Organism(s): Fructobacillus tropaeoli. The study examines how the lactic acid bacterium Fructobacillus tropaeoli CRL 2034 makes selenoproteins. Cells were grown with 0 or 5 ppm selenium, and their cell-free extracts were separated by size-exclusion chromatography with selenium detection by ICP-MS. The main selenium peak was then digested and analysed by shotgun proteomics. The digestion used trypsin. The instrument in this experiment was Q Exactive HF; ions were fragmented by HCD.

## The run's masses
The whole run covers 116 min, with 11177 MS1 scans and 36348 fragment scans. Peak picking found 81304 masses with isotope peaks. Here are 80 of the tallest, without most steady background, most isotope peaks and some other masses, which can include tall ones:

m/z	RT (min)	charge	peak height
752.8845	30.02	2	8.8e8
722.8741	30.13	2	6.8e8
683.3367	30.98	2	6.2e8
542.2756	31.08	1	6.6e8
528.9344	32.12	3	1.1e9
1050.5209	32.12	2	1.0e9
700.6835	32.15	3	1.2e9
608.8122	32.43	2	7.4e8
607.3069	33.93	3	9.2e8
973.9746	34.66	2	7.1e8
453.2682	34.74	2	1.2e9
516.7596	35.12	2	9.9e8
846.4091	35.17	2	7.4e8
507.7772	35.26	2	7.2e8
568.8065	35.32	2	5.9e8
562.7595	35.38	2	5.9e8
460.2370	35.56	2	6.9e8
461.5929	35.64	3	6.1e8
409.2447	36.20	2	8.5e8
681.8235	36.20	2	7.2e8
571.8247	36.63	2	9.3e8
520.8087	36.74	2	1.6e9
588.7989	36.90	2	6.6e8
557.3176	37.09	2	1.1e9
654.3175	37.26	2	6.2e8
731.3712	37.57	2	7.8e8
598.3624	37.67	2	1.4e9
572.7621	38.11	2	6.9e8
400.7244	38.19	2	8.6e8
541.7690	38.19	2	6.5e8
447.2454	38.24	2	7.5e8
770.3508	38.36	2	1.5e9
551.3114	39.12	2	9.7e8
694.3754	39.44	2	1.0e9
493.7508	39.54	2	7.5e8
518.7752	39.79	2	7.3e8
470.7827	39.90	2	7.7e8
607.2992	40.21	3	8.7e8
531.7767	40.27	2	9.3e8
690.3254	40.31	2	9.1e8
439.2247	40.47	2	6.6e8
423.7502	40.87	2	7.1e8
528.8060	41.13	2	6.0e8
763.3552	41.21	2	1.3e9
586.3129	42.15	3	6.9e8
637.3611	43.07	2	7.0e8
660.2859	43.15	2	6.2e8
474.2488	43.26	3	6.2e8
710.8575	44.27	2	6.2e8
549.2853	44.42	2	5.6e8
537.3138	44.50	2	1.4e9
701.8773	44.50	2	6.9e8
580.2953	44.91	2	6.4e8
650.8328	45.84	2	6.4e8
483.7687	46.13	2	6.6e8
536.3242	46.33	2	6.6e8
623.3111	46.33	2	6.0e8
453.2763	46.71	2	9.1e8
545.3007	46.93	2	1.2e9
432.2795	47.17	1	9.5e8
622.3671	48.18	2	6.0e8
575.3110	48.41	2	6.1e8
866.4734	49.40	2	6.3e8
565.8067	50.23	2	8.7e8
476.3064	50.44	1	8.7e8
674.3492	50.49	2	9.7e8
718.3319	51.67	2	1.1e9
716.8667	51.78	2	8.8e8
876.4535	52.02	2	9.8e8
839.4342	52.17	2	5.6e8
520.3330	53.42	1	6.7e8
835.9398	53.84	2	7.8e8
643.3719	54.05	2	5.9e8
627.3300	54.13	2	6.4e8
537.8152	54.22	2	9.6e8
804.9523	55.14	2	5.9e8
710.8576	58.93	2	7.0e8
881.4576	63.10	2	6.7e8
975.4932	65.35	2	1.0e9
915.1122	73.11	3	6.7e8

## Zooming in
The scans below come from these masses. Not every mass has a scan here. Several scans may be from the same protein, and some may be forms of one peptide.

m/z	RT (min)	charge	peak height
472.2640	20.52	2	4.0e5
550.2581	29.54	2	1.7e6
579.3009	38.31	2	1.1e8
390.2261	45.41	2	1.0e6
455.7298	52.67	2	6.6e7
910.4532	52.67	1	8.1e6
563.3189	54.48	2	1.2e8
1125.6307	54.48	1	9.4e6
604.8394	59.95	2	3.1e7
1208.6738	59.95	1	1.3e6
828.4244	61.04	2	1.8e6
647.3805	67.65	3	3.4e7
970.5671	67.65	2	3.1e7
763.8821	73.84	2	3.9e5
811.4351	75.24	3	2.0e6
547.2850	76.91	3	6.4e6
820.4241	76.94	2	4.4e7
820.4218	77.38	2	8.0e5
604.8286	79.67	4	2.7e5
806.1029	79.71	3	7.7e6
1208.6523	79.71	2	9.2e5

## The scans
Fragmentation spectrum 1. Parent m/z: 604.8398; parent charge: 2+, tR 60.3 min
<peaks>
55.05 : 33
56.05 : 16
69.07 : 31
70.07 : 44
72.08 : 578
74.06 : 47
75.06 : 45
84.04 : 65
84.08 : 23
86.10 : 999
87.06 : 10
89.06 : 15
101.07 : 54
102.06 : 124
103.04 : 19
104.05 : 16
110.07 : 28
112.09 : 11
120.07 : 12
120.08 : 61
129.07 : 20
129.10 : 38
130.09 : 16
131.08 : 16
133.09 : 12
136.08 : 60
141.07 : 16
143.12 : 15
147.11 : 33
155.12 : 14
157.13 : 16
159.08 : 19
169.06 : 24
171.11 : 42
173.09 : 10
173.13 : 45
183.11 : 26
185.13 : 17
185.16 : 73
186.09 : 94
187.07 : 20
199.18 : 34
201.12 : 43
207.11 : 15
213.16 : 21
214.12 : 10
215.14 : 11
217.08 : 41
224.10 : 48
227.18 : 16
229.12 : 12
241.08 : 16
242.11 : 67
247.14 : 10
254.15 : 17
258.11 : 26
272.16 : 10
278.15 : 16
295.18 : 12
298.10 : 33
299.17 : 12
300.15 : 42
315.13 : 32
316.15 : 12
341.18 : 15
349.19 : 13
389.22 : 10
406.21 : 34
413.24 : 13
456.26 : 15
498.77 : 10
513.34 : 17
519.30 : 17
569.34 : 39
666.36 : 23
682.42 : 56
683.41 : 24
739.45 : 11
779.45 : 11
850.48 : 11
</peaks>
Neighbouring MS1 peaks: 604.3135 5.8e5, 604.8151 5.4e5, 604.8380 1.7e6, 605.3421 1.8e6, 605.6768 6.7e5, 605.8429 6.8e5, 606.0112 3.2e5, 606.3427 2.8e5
Explained peaks: imm. V 72.08; imm. T 74.06; imm. K-NH3 84.08; imm. L/I 86.10; internal GA-CO 101.07; imm. M 104.05; imm. F 120.08; internal GA 129.07; y1-H2O+ 129.10; y1-NH3+ 130.09; a2+ 131.08; b2-H2O+ 141.07; internal VA-CO 143.12; y1+ 147.11; internal AI-CO 157.13; b2+ 159.08; internal VA 171.11; internal TV-CO 173.13; internal TV-H2O 183.11; internal AI 185.13; internal TV 201.12; b3-H2O+ 242.11; internal TVA-H2O 254.15; internal TVA 272.16; y2+ 278.15; b4-H2O+ 341.18; y3+ 349.19; internal FLGA 389.22; y4+ 406.21; y5+ 519.30; y6+ 666.36; y7+ 779.45; y8+ 850.48
Sequence: GTTVAIFLGAMK
Confidence: almost certain, 99%

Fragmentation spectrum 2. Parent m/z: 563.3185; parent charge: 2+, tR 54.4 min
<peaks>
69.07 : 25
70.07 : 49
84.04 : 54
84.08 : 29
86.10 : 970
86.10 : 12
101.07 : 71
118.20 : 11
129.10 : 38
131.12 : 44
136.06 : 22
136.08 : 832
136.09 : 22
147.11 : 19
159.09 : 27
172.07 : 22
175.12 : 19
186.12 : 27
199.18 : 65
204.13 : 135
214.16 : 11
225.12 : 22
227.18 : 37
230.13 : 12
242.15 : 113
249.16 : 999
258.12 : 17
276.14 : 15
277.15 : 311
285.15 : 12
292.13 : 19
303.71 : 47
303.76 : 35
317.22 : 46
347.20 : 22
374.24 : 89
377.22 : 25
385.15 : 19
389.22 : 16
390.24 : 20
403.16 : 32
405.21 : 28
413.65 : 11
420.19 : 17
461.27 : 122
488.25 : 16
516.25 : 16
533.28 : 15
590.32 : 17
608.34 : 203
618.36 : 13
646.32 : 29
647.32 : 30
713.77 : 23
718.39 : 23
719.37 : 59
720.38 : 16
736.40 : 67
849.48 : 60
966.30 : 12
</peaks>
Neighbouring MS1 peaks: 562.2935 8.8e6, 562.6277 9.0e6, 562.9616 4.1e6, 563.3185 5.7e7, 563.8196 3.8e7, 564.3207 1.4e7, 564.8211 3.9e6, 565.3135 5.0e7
Explained peaks: imm. Q-NH3 84.04; imm. K-NH3 84.08; imm. L/I 86.10; imm. Q 101.07; y1-H2O+ 129.10; imm. Y 136.08; y1+ 147.11; y2-H2O+ 186.12; internal II-CO 199.18; y2+ 204.13; internal IQ-CO 214.16; internal II 227.18; internal IQ 242.15; a2+ 249.16; internal QF 276.14; b2+ 277.15; internal FSG 292.13; y3+ 317.22; y4+ 374.24; internal IQF 389.22; b3+ 390.24; internal FSGL 405.21; internal QFSG 420.19; y5+ 461.27; y6+ 608.34; y7-H2O+ 718.39; y7-NH3+ 719.37; y7+ 736.40; y8+ 849.48
Sequence: YIIQFSGLGK
Confidence: almost certain, 99%

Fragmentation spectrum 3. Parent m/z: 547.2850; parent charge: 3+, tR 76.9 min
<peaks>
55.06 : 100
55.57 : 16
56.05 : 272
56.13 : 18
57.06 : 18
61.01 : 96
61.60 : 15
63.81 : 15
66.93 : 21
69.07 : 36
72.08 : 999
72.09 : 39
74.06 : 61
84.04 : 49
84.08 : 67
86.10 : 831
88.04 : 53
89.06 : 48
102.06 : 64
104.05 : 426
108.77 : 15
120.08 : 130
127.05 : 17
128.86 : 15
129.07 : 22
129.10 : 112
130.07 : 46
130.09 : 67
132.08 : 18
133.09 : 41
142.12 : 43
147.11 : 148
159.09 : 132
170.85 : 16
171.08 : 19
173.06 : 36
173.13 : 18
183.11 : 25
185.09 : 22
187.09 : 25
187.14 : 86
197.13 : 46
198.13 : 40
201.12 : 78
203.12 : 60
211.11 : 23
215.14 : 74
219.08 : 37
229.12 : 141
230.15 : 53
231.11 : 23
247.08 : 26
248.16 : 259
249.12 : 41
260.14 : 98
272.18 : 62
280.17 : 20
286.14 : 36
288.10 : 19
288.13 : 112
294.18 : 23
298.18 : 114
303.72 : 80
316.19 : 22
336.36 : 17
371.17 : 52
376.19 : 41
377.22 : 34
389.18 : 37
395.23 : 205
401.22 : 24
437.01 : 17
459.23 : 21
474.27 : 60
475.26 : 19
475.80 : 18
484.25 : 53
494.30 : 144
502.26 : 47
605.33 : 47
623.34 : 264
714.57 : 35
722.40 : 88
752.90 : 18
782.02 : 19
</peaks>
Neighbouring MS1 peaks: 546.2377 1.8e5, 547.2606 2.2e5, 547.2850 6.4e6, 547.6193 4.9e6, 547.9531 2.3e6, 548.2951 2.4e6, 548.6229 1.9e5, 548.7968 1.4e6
Explained peaks: imm. V 72.08; y1++ 74.06; imm. E-H2O 84.04; imm. K-NH3 84.08; imm. L/I 86.10; imm. D 88.04; imm. E 102.06; imm. M 104.05; imm. F 120.08; y1-H2O+ 129.10; y1-NH3+ 130.09; y1+ 147.11; imm. W 159.09; internal GD 173.06; a2+ 187.14; b2-H2O+ 197.13; internal VE-CO 201.12; internal MV-CO 203.12; internal VE-H2O 211.11; b2+ 215.14; internal DM-CO 219.08; internal VE 229.12; y2-H2O+ 230.15; internal MV 231.11; internal DM 247.08; y2+ 248.16; internal FT 249.12; internal TW-CO 260.14; internal IGD 286.14; internal TW 288.13; b3-H2O+ 298.18; b3+ 316.19; internal TTW-H2O 371.17; internal EVF 376.19; y3-H2O+ 377.22; internal TTW 389.18; y3+ 395.23; internal TWI 401.22; internal MVEV 459.23; a4+ 474.27; b4-H2O+ 484.25; y4+ 494.30; b4+ 502.26; y5-H2O+ 605.33; y5+ 623.34; y6+ 722.40
Sequence: ITTWIGDMVEVFTK
Confidence: almost certain, 99%

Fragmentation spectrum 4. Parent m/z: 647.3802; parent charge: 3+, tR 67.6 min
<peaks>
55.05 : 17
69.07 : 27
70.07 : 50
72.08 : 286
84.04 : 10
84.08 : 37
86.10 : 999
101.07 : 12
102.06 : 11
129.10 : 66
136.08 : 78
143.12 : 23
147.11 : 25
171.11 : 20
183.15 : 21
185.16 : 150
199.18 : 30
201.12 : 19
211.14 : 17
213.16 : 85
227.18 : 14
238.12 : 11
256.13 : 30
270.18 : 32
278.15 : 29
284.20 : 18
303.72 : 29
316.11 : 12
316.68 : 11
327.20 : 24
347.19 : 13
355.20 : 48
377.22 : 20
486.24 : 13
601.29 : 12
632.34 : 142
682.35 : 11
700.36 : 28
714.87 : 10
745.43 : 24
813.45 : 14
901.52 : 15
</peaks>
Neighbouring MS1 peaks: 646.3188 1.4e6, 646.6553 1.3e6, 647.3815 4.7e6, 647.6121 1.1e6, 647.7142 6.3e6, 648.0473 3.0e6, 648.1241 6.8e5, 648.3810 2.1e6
Explained peaks: imm. P 70.07; imm. V 72.08; imm. Q-NH3 84.04; imm. K-NH3 84.08; imm. L/I 86.10; imm. Q 101.07; y1-H2O+ 129.10; internal GI-CO 143.12; y1+ 147.11; internal GI 171.11; internal LP-CO 183.15; a2+ 185.16; internal IL-CO 199.18; internal LS 201.12; internal LP 211.14; b2+ 213.16; internal IL 227.18; internal PSA-H2O 238.12; internal PSA 256.13; internal IGV 270.18; y2+ 278.15; internal GIL 284.20; y6++ 316.68; internal PSAV 355.20; y3+ 377.22; internal PSAVM 486.24; y6+ 632.34; b8-H2O+ 682.35; b8+ 700.36; y7+ 745.43; b9+ 813.45; y9+ 901.52
Sequence: VLSGSAQGILIGVLPSAVMK
Confidence: highly likely, 90%

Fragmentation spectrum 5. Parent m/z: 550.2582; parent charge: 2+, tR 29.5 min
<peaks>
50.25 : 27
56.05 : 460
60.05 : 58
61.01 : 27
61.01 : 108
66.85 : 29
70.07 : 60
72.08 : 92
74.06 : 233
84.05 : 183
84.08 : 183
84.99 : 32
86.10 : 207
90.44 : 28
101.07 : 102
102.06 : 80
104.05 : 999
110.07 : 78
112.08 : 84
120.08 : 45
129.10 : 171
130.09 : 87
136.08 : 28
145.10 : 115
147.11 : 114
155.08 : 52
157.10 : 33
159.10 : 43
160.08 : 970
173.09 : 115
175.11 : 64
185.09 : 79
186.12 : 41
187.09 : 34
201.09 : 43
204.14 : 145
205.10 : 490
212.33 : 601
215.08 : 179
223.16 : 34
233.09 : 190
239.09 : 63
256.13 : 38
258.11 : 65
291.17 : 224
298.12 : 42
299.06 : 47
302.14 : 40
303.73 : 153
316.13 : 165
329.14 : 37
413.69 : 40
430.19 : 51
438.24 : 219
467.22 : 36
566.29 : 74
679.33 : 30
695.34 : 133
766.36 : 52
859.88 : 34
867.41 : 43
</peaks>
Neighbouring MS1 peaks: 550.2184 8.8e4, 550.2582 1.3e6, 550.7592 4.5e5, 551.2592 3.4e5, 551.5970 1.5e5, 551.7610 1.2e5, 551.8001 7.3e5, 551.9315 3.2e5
Explained peaks: imm. S 60.05; imm. T 74.06; imm. E-H2O 84.05; imm. K-NH3 84.08; imm. Q 101.07; imm. E 102.06; imm. M 104.05; imm. F 120.08; y1-H2O+ 129.10; y1-NH3+ 130.09; y1+ 147.11; y2-H2O+ 186.12; y2+ 204.14; a2+ 205.10; b2-H2O+ 215.08; b2+ 233.09; y3+ 291.17; internal TAE 302.14; b3-H2O+ 316.13; internal TAEQ 430.19; y4+ 438.24; y5+ 566.29; y6+ 695.34; y7+ 766.36; y8+ 867.41
Sequence: MTTAEQFSGK
Confidence: almost certain, 99%

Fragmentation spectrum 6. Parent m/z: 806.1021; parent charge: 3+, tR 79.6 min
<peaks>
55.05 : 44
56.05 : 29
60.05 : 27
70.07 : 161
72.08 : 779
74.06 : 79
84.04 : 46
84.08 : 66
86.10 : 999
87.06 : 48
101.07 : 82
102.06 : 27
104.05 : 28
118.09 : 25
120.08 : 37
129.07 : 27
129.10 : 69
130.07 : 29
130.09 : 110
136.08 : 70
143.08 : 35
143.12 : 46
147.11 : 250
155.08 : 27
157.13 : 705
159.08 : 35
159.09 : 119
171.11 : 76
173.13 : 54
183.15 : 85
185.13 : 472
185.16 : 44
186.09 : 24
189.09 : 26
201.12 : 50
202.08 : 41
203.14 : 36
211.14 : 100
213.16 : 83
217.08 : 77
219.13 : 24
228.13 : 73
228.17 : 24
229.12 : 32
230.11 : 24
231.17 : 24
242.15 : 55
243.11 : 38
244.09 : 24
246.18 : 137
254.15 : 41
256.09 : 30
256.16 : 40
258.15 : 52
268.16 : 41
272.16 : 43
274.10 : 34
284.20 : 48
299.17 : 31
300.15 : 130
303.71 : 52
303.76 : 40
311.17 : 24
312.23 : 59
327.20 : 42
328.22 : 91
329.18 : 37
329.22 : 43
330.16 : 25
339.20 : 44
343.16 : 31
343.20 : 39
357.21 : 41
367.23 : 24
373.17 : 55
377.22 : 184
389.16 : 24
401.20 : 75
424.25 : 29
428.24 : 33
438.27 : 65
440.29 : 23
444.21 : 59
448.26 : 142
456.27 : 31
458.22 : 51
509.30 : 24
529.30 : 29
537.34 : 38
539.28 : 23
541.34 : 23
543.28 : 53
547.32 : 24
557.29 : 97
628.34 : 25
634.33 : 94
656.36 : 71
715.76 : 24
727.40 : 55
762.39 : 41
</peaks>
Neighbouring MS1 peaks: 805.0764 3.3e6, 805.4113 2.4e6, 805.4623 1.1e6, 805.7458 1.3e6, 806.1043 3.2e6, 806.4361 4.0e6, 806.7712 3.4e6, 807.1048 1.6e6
Explained peaks: imm. S 60.05; imm. V 72.08; y1++ 74.06; imm. Q-NH3 84.04; imm. K-NH3 84.08; imm. L/I 86.10; imm. N 87.06; imm. Q 101.07; imm. M 104.05; y1-H2O+ 129.10; y1-NH3+ 130.09; internal AA 143.08; internal VA-CO 143.12; y1+ 147.11; a2+ 157.13; internal TG 159.08; imm. W 159.09; internal VA 171.11; internal TV-CO 173.13; b2+ 185.13; internal DT-CO 189.09; internal TV 201.12; internal SN 202.08; internal DT 217.08; y2-H2O+ 228.17; internal LD 229.12; internal AAS 230.11; internal IQ 242.15; y2+ 246.18; internal DTG-H2O 256.09; internal GVV 256.16; a3+ 272.16; internal DTG 274.10; internal VAL 284.20; b3+ 300.15; internal SIQ-H2O 311.17; internal GVVA 327.20; internal SIQ 329.18; internal LDT 330.16; internal ATVA 343.20; internal TGVV 357.21; internal DTGV 373.17; y3+ 377.22; internal WAM 389.16; b4+ 401.20; y4+ 448.26; b5+ 458.22; a6+ 529.30; b6-H2O+ 539.28; b6+ 557.29; y5+ 634.33; b7+ 656.36; b8+ 727.40; y6+ 762.39
Sequence: ALDTGVVALATVAASNSIQWAMVK
Confidence: almost certain, 99%

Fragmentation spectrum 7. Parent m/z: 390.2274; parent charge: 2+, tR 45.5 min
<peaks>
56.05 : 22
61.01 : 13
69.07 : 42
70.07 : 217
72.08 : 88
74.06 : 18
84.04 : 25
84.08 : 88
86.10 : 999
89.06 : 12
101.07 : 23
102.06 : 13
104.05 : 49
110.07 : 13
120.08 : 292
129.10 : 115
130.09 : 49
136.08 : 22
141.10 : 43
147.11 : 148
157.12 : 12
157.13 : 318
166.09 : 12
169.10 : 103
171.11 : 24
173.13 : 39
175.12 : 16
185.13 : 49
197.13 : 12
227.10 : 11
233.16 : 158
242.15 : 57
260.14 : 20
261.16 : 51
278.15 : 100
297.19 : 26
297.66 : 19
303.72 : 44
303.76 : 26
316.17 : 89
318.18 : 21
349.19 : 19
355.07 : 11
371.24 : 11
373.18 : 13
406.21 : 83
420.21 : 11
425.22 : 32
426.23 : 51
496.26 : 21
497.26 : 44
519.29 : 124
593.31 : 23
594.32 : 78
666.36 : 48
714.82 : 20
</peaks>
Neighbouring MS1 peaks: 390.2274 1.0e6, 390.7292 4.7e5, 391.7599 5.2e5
Relative to scan 1, this peptide measures about 429.22 Da lighter. The peaks in common include scan 1's y1+, y2+, y3+, y4+, y5+ and y6+.
Explained peaks: imm. K-NH3 84.08; imm. L/I 86.10; imm. M 104.05; imm. F 120.08; y1-H2O+ 129.10; y1-NH3+ 130.09; y1+ 147.11; internal LG 171.11; a2+ 233.16; internal LGA 242.15; y2-H2O+ 260.14; b2+ 261.16; y2+ 278.15; internal FLG 318.18; y3+ 349.19; y4+ 406.21; y5+ 519.29; y6+ 666.36
Sequence: IFLGAMK
Confidence: almost certain, 99%

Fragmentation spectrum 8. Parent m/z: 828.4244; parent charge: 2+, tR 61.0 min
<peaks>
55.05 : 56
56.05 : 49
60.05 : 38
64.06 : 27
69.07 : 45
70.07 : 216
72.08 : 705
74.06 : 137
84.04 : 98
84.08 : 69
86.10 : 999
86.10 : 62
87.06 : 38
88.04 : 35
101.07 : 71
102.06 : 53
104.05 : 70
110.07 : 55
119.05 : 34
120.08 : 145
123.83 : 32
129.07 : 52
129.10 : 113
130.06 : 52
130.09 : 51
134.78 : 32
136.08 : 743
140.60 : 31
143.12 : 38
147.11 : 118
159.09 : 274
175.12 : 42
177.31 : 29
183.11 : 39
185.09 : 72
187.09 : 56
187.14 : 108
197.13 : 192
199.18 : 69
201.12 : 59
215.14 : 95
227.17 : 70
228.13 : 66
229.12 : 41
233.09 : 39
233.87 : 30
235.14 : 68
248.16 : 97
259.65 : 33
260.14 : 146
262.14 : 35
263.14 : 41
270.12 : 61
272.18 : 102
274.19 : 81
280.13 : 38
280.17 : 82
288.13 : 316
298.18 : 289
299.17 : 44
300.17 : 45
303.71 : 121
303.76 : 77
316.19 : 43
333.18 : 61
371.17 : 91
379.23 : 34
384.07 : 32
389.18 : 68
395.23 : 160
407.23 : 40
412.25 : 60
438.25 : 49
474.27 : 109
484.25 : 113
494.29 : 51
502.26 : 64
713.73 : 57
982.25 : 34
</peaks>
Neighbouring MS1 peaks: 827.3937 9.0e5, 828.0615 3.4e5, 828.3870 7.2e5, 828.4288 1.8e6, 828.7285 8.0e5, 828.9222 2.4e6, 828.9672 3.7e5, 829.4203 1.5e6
Compared with scan 3, the neutral mass is about 16.00 Da heavier. Shared peaks include scan 3's b2+, b3+, b4+, y1+, y2+, y3+ and y4+.
Explained peaks: imm. V 72.08; imm. T 74.06; imm. E-H2O 84.04; imm. K-NH3 84.08; imm. L/I 86.10; imm. D 88.04; imm. E 102.06; imm. M 104.05; imm. F 120.08; y1-H2O+ 129.10; y1-NH3+ 130.09; y1+ 147.11; imm. W 159.09; a2+ 187.14; b2-H2O+ 197.13; internal VE-CO 201.12; b2+ 215.14; internal VE 229.12; y2+ 248.16; internal TW-CO 260.14; internal TW-H2O 270.12; internal WI-CO 272.18; internal TW 288.13; b3-H2O+ 298.18; internal WI 300.17; b3+ 316.19; internal TTW-H2O 371.17; internal TTW 389.18; y3+ 395.23; a4+ 474.27; b4-H2O+ 484.25; y4+ 494.29; b4+ 502.26
Sequence: ITTWIGDM[+15.9949]VEVFTK
Confidence: almost certain, 99%

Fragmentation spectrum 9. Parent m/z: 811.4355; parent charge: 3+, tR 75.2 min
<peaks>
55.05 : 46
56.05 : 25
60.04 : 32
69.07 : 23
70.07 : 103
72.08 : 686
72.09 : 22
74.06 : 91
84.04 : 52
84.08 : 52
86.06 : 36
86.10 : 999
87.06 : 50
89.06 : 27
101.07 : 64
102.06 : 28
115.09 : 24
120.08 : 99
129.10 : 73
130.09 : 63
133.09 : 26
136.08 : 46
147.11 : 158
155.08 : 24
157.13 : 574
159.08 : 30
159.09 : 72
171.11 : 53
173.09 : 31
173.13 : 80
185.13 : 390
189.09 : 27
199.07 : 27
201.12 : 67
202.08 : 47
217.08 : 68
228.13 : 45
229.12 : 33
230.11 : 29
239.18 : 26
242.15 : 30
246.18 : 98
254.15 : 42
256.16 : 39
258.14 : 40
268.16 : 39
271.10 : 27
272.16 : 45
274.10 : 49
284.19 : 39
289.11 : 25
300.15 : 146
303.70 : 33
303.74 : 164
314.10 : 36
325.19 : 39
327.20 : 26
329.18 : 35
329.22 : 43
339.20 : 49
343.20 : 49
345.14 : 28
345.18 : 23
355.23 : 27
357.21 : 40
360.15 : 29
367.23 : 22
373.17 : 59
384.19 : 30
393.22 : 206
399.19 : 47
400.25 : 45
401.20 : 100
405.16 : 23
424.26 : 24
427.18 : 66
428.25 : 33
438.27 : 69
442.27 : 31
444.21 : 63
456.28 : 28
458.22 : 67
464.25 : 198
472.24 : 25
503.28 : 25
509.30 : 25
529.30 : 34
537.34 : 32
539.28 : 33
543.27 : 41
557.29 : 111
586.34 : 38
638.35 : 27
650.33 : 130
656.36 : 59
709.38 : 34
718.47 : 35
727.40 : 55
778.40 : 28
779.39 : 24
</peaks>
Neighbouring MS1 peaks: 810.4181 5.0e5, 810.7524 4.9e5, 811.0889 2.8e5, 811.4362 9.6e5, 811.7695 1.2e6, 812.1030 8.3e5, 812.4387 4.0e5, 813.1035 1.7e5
Relative to scan 6, this peptide measures about 16.00 Da heavier. Shared peaks include scan 6's b4+, b5+, b6+, b7+, b8+, y1+, y1++ and y2+. Shifted by that mass: that scan's y3+ to 393.22, y4+ to 464.25, y5+ to 650.33, y6+ to 778.40.
Explained peaks: imm. S 60.04; imm. V 72.08; y1++ 74.06; imm. Q-NH3 84.04; imm. K-NH3 84.08; imm. L/I 86.10; imm. N 87.06; imm. Q 101.07; y1-H2O+ 129.10; y1-NH3+ 130.09; y1+ 147.11; internal AT-H2O 155.08; a2+ 157.13; internal TG 159.08; imm. W 159.09; internal VA 171.11; internal AT 173.09; internal TV-CO 173.13; b2+ 185.13; internal DT-CO 189.09; internal DT-H2O 199.07; internal TV 201.12; internal SN 202.08; internal DT 217.08; internal LD 229.12; internal AAS 230.11; internal IQ 242.15; y2+ 246.18; internal GVV 256.16; internal TGV 258.14; internal SNS-H2O 271.10; a3+ 272.16; internal DTG 274.10; internal VAL 284.19; internal SNS 289.11; b3+ 300.15; internal GVVA 327.20; internal SIQ 329.18; y3-CH4SO+ 329.22; internal ATVA 343.20; internal VALA 355.23; internal TGVV 357.21; internal ASNS 360.15; internal DTGV 373.17; y3+ 393.22; y4-CH4SO+ 400.25; b4+ 401.20; internal WAM[+15.9949] 405.16; b5+ 458.22; y4+ 464.25; a6+ 529.30; b6-H2O+ 539.28; b6+ 557.29; y5-CH4SO+ 586.34; b7-H2O+ 638.35; y5+ 650.33; b7+ 656.36; b8-H2O+ 709.38; b8+ 727.40; y6+ 778.40
Sequence: ALDTGVVALATVAASNSIQWAM[+15.9949]VK
Confidence: almost certain, 99%

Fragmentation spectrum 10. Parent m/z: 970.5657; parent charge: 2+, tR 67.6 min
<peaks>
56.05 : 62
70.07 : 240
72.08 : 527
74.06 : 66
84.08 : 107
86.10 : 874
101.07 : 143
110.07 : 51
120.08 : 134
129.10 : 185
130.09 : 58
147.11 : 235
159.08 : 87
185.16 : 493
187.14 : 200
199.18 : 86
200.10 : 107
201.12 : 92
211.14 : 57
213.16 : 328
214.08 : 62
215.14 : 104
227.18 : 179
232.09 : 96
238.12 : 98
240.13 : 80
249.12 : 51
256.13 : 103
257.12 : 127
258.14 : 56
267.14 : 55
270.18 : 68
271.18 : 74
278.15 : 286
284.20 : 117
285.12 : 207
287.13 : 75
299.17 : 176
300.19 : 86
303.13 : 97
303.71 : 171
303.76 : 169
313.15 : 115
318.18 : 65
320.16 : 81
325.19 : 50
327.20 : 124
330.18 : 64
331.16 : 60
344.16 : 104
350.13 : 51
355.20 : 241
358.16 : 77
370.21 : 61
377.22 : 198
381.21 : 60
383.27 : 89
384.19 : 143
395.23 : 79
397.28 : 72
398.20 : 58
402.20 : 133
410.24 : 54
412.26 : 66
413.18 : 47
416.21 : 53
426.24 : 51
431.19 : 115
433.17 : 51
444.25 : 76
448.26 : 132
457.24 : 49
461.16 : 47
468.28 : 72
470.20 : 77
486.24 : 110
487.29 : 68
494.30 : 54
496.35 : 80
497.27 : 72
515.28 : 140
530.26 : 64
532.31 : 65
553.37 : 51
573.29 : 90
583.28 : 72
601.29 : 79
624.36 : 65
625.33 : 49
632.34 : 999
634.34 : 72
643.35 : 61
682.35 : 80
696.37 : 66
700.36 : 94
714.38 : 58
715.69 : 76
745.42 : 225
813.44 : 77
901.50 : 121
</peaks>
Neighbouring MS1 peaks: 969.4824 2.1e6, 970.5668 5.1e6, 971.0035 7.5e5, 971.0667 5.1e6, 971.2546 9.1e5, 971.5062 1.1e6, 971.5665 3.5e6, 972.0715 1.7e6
The same neutral mass as scan 4, in a different charge state and at about the same time. Shared peaks include scan 4's b2+, b8+, b9+, y1+, y2+, y3+, y6+ and y7+.
Explained peaks: imm. P 70.07; imm. V 72.08; imm. K-NH3 84.08; imm. L/I 86.10; imm. Q 101.07; y1-H2O+ 129.10; y1-NH3+ 130.09; y1+ 147.11; internal SA 159.08; a2+ 185.16; internal IL-CO 199.18; internal AQ 200.10; internal LS 201.12; internal LP 211.14; b2+ 213.16; internal SGS-H2O 214.08; internal IL 227.18; internal SGS 232.09; internal PSA-H2O 238.12; internal LSG-H2O 240.13; internal PSA 256.13; internal AQG 257.12; internal LSG 258.14; internal IGV 270.18; y2+ 278.15; internal GIL 284.20; internal SAQ 287.13; internal QGI 299.17; b3+ 300.19; internal SGSA 303.13; internal GSAQ 344.16; internal PSAV 355.20; internal AQGI 370.21; y3+ 377.22; internal LIGV 383.27; internal GILI 397.28; internal QGIL 412.26; b5-H2O+ 426.24; b5+ 444.25; y4+ 448.26; internal PSAVM 486.24; a6+ 487.29; b6-H2O+ 497.27; b6+ 515.28; b7-H2O+ 625.33; y6+ 632.34; b7+ 643.35; b8-H2O+ 682.35; b8+ 700.36; y7+ 745.42; b9+ 813.44
Sequence: VLSGSAQGILIGVLPSAVMK
Confidence: almost certain, 99%

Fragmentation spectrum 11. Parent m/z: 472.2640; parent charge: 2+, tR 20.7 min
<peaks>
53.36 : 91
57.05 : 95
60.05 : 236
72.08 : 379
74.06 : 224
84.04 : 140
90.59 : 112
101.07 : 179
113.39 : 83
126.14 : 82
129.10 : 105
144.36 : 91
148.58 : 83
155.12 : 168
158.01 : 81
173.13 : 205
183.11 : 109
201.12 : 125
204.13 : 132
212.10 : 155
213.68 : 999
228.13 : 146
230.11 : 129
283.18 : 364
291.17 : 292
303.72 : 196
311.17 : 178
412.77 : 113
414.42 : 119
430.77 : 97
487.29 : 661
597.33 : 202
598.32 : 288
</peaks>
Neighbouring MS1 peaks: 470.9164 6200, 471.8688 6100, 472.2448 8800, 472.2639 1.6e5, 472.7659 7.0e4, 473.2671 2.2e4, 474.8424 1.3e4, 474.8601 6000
Explained peaks: imm. S 60.05; imm. V 72.08; imm. T 74.06; imm. Q-NH3 84.04; a2+ 101.07; y1-H2O+ 129.10; y2+ 204.13; b3-H2O+ 212.10; b3+ 230.11; y3+ 291.17; b4-H2O+ 311.17; y5+ 487.29; y6-H2O+ 597.33; y6-NH3+ 598.32
Sequence: AGTVQPVSGK
Confidence: highly likely, 90%

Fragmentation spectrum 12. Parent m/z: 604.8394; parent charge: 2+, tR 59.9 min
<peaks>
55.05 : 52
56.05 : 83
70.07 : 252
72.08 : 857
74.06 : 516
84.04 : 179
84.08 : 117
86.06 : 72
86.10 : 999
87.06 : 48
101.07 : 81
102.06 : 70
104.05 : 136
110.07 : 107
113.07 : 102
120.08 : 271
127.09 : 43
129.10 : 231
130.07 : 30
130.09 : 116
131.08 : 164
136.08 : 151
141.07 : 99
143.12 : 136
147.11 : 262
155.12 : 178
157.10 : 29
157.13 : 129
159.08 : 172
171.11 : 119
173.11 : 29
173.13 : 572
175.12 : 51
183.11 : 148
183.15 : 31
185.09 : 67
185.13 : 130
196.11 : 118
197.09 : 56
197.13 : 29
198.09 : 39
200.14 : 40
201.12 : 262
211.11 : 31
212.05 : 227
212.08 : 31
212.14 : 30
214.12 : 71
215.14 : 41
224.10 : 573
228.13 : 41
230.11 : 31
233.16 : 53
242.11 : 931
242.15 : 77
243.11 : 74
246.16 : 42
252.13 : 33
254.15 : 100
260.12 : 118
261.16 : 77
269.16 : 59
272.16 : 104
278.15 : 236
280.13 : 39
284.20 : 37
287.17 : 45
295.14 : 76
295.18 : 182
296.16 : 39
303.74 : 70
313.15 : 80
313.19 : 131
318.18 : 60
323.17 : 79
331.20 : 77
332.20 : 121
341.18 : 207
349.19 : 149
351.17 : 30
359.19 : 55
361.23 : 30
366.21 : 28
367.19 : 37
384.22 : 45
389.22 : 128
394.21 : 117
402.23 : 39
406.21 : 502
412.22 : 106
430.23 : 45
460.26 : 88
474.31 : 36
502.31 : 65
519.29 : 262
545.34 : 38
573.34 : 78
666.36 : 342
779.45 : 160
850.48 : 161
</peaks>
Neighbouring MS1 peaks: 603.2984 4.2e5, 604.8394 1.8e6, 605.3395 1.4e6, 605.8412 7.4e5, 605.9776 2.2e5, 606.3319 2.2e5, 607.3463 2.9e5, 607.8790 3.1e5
Same precursor as scan 1 and at about the same time. The peaks in common include that scan's y1+, y2+, y3+, y4+, y5+, y6+, y7+ and y8+.
Explained peaks: imm. V 72.08; imm. T 74.06; imm. K-NH3 84.08; imm. L/I 86.10; imm. M 104.05; imm. F 120.08; y1-H2O+ 129.10; y1-NH3+ 130.09; a2+ 131.08; b2-H2O+ 141.07; internal VA-CO 143.12; y1+ 147.11; internal AI-CO 157.13; b2+ 159.08; internal VA 171.11; internal TV-CO 173.13; internal TV-H2O 183.11; internal AI 185.13; internal TV 201.12; internal IF-CO 233.16; b3-H2O+ 242.11; internal LGA 242.15; internal TVA-H2O 254.15; b3+ 260.12; internal IF 261.16; internal TVA 272.16; y2+ 278.15; internal VAI 284.20; internal FLG 318.18; a4+ 331.20; internal AIF 332.20; b4-H2O+ 341.18; y3+ 349.19; b4+ 359.19; internal FLGA 389.22; a5+ 402.23; y4+ 406.21; b5-H2O+ 412.22; b5+ 430.23; y5+ 519.29; y6+ 666.36; y7+ 779.45; y8+ 850.48
Sequence: GTTVAIFLGAMK
Confidence: almost certain, 99%

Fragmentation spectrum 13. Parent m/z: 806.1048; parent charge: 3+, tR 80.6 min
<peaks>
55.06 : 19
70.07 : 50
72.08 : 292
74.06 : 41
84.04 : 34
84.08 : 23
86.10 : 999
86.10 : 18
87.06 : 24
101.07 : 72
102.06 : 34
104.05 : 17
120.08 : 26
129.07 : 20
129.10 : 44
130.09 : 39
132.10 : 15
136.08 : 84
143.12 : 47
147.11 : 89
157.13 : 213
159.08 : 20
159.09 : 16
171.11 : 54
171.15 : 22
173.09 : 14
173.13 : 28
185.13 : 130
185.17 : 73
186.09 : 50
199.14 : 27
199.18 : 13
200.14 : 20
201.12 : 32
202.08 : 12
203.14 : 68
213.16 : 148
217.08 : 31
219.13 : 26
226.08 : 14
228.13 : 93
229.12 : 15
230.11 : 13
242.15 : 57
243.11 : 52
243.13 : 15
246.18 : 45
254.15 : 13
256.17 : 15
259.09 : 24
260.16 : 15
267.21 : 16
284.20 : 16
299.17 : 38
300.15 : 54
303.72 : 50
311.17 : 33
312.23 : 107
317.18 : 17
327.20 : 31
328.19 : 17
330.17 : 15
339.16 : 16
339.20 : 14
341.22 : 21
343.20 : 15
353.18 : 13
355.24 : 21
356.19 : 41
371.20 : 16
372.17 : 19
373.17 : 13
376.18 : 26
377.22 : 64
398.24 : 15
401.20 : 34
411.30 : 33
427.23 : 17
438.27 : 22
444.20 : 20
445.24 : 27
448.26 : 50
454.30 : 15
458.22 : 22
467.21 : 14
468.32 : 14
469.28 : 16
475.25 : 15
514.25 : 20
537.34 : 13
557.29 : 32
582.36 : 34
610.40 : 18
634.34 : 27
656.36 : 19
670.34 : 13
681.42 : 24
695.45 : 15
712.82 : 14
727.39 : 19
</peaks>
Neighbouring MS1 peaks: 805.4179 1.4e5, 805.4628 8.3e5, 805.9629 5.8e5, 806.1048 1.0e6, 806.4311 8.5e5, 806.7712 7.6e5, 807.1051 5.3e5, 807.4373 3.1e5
Same precursor as scan 6. The peaks in common include scan 6's b7+, b8+, y1+, y1++, y2+, y3+, y4+ and y5+.
Explained peaks: imm. V 72.08; y1++ 74.06; imm. Q-NH3 84.04; imm. K-NH3 84.08; imm. L/I 86.10; imm. N 87.06; imm. Q 101.07; imm. M 104.05; y1-H2O+ 129.10; y1-NH3+ 130.09; internal VA-CO 143.12; y1+ 147.11; a2+ 157.13; internal TG 159.08; imm. W 159.09; internal VA 171.11; internal VV-CO 171.15; internal AT 173.09; internal TV-CO 173.13; b2+ 185.13; internal VV 199.14; internal TV 201.12; internal SN 202.08; internal DT 217.08; internal LD 229.12; internal AAS 230.11; internal IQ 242.15; y2+ 246.18; internal GVV 256.17; internal VAL 284.20; b3+ 300.15; internal GVVA 327.20; internal LDT 330.17; internal ATVA 343.20; internal VALA 355.24; internal DTGV 373.17; y3+ 377.22; b4+ 401.20; y4+ 448.26; b5+ 458.22; b6+ 557.29; y5+ 634.34; b7+ 656.36; b8+ 727.39
Sequence: ALDTGVVALATVAASNSIQWAMVK
Confidence: almost certain, 99%

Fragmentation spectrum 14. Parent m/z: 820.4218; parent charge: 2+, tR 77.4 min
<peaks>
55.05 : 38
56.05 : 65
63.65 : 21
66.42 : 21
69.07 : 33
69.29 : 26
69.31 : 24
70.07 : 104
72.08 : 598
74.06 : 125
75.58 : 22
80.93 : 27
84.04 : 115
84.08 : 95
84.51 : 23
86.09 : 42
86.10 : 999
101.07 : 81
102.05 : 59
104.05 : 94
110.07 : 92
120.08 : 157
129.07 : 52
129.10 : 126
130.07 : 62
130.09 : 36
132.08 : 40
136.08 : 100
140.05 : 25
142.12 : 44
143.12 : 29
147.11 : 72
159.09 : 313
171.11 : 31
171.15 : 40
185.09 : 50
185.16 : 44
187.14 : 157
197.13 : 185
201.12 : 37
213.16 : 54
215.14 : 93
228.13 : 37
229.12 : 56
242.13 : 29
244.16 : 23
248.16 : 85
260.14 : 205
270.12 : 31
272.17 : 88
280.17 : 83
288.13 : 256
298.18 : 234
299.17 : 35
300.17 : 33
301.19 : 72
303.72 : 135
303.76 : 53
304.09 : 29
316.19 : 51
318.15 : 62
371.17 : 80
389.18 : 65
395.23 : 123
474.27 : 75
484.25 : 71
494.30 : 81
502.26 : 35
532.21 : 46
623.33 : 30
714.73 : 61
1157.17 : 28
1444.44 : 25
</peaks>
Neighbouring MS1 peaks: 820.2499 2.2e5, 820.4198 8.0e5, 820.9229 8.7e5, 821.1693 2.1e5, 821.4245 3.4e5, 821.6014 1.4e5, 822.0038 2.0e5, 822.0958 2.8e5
Same neutral mass as scan 3, in a different charge state and at about the same time. The peaks in common include scan 3's b2+, b3+, b4+, y1+, y2+, y3+, y4+ and y5+.
Explained peaks: imm. V 72.08; imm. T 74.06; imm. E-H2O 84.04; imm. K-NH3 84.08; imm. L/I 86.10; imm. E 102.05; imm. M 104.05; imm. F 120.08; y1-H2O+ 129.10; y1-NH3+ 130.09; internal IG-CO 143.12; y1+ 147.11; imm. W 159.09; internal IG 171.11; a2+ 187.14; b2-H2O+ 197.13; internal VE-CO 201.12; b2+ 215.14; internal VE 229.12; y2+ 248.16; internal TW-CO 260.14; internal TW-H2O 270.12; internal WI-CO 272.17; internal TW 288.13; b3-H2O+ 298.18; internal WI 300.17; internal GDM 304.09; b3+ 316.19; internal TTW-H2O 371.17; internal TTW 389.18; y3+ 395.23; a4+ 474.27; b4-H2O+ 484.25; y4+ 494.30; b4+ 502.26; y5+ 623.33
Sequence: ITTWIGDMVEVFTK
Confidence: almost certain, 99%

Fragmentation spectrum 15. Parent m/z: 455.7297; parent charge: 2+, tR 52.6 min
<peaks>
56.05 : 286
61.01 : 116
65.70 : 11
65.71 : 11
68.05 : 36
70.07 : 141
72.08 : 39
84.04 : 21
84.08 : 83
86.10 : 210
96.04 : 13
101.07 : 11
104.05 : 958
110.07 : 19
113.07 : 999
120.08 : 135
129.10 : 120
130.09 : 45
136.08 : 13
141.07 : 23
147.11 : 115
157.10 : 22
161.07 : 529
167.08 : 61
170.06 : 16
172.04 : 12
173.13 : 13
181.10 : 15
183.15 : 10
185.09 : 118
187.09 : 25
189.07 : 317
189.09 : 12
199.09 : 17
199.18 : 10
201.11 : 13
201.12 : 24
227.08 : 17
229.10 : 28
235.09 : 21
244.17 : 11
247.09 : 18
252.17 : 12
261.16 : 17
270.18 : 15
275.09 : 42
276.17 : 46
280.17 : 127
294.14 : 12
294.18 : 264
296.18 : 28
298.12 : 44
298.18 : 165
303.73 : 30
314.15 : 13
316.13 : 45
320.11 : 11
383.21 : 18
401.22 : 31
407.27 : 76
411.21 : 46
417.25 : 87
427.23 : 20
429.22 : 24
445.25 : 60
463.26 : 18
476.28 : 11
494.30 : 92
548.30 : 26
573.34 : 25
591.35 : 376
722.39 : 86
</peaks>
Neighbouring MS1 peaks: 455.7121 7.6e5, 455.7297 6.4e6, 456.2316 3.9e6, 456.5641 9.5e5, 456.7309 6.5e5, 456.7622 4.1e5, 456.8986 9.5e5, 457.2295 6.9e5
Explained peaks: imm. P 70.07; imm. K-NH3 84.08; imm. L/I 86.10; imm. M 104.05; imm. F 120.08; y1-H2O+ 129.10; y1-NH3+ 130.09; y1+ 147.11; internal PS-CO 157.10; a2+ 161.07; internal PS-H2O 167.08; internal SI-CO 173.13; internal PS 185.09; b2+ 189.07; internal MP-CO 201.11; internal SI 201.12; internal MP 229.10; internal IF 261.16; y2-H2O+ 276.17; internal PSI-H2O 280.17; y2+ 294.18; y5++ 296.18; internal MPS-H2O 298.12; internal PSI 298.18; internal MPS 316.13; b3+ 320.11; y3+ 407.27; internal MPSI 429.22; internal PSIF 445.25; y4-H2O+ 476.28; y4+ 494.30; y5-H2O+ 573.34; y5+ 591.35; y6+ 722.39
Sequence: GMMPSIFK
Confidence: almost certain, 99%

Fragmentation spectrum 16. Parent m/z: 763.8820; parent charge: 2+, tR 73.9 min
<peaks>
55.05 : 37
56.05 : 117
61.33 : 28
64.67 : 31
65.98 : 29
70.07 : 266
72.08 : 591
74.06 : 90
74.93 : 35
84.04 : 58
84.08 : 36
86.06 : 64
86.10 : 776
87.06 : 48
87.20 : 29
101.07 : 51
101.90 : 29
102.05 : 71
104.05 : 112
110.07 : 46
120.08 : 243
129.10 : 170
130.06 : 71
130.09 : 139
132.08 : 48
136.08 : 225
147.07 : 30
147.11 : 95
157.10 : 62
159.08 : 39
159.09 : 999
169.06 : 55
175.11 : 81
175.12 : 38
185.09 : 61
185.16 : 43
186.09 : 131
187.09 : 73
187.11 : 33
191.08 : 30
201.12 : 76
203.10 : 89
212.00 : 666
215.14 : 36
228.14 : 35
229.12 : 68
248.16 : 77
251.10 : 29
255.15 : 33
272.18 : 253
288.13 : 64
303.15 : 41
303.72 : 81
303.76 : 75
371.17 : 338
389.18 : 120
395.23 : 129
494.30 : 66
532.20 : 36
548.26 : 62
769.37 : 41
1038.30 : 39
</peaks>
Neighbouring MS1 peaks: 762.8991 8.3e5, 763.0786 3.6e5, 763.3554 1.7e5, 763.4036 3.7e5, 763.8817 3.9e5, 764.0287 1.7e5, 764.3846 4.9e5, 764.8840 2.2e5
Against scan 14, the neutral mass is about 113.08 Da lighter. Shared peaks include scan 14's y1+, y2+, y3+ and y4+. Shifted by that mass: that scan's b3+ to 203.10 (b2+ here), b4+ to 389.18 (b3+ here).
Explained peaks: imm. V 72.08; a1+ 74.06; imm. E-H2O 84.04; imm. K-NH3 84.08; imm. L/I 86.10; imm. E 102.05; imm. M 104.05; imm. F 120.08; y1-H2O+ 129.10; y1-NH3+ 130.09; y1+ 147.11; imm. W 159.09; a2+ 175.11; b2-H2O+ 185.09; internal VE-CO 201.12; b2+ 203.10; internal VE 229.12; y2+ 248.16; internal TW 288.13; b3-H2O+ 371.17; b3+ 389.18; y3+ 395.23; y4+ 494.30
Sequence: TTWIGDMVEVFTK
Confidence: almost certain, 99%

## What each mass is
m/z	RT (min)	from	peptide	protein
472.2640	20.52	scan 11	AGTVQPVSGK	PTS_EIIC_2 domain (Does not regulate perfringolysin expression) (PfoR) (A0ABM9MWU8)
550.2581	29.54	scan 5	MTTAEQFSGK	PTS_EIIC_2 domain (Does not regulate perfringolysin expression) (PfoR) (A0ABM9MWU8)
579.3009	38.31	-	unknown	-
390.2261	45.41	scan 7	IFLGAMK	PTS_EIIC_2 domain (Does not regulate perfringolysin expression) (PfoR) (A0ABM9MWU8)
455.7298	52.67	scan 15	GMMPSIFK	PTS_EIIC_2 domain (Does not regulate perfringolysin expression) (PfoR) (A0ABM9MWU8)
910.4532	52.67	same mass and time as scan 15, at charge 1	GMMPSIFK	PTS_EIIC_2 domain (Does not regulate perfringolysin expression) (PfoR) (A0ABM9MWU8)
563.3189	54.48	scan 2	YIIQFSGLGK	PTS_EIIC_2 domain (Does not regulate perfringolysin expression) (PfoR) (A0ABM9MWU8)
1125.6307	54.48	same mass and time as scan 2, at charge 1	YIIQFSGLGK	PTS_EIIC_2 domain (Does not regulate perfringolysin expression) (PfoR) (A0ABM9MWU8)
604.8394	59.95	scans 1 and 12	GTTVAIFLGAMK	PTS_EIIC_2 domain (Does not regulate perfringolysin expression) (PfoR) (A0ABM9MWU8)
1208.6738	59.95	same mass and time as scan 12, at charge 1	GTTVAIFLGAMK	PTS_EIIC_2 domain (Does not regulate perfringolysin expression) (PfoR) (A0ABM9MWU8)
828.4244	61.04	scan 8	ITTWIGDM[+15.9949]VEVFTK	PTS_EIIC_2 domain (Does not regulate perfringolysin expression) (PfoR) (A0ABM9MWU8)
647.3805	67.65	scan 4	VLSGSAQGILIGVLPSAVMK	PTS_EIIC_2 domain (Does not regulate perfringolysin expression) (PfoR) (A0ABM9MWU8)
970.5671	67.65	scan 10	VLSGSAQGILIGVLPSAVMK	PTS_EIIC_2 domain (Does not regulate perfringolysin expression) (PfoR) (A0ABM9MWU8)
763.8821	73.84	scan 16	TTWIGDMVEVFTK	PTS_EIIC_2 domain (Does not regulate perfringolysin expression) (PfoR) (A0ABM9MWU8)
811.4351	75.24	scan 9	ALDTGVVALATVAASNSIQWAM[+15.9949]VK	PTS_EIIC_2 domain (Does not regulate perfringolysin expression) (PfoR) (A0ABM9MWU8)
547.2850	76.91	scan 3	ITTWIGDMVEVFTK	PTS_EIIC_2 domain (Does not regulate perfringolysin expression) (PfoR) (A0ABM9MWU8)
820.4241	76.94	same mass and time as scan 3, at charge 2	ITTWIGDMVEVFTK	PTS_EIIC_2 domain (Does not regulate perfringolysin expression) (PfoR) (A0ABM9MWU8)
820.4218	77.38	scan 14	ITTWIGDMVEVFTK	PTS_EIIC_2 domain (Does not regulate perfringolysin expression) (PfoR) (A0ABM9MWU8)
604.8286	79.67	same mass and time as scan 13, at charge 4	ALDTGVVALATVAASNSIQWAMVK	PTS_EIIC_2 domain (Does not regulate perfringolysin expression) (PfoR) (A0ABM9MWU8)
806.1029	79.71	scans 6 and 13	ALDTGVVALATVAASNSIQWAMVK	PTS_EIIC_2 domain (Does not regulate perfringolysin expression) (PfoR) (A0ABM9MWU8)
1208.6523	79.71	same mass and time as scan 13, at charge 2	ALDTGVVALATVAASNSIQWAMVK	PTS_EIIC_2 domain (Does not regulate perfringolysin expression) (PfoR) (A0ABM9MWU8)

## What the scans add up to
- Scans 1, 2, 3, 4, 5, 6, 7, 8, 9, 10, 11, 12, 13, 14, 15 and 16: 10 peptides of PTS_EIIC_2 domain (Does not regulate perfringolysin expression) (PfoR) (R53137_KAKDMLNK_01047, A0ABM9MWU8). These scans cover residues 1-10, 22-51, 85-118, 189-202 and 265-284 of its 384 residues.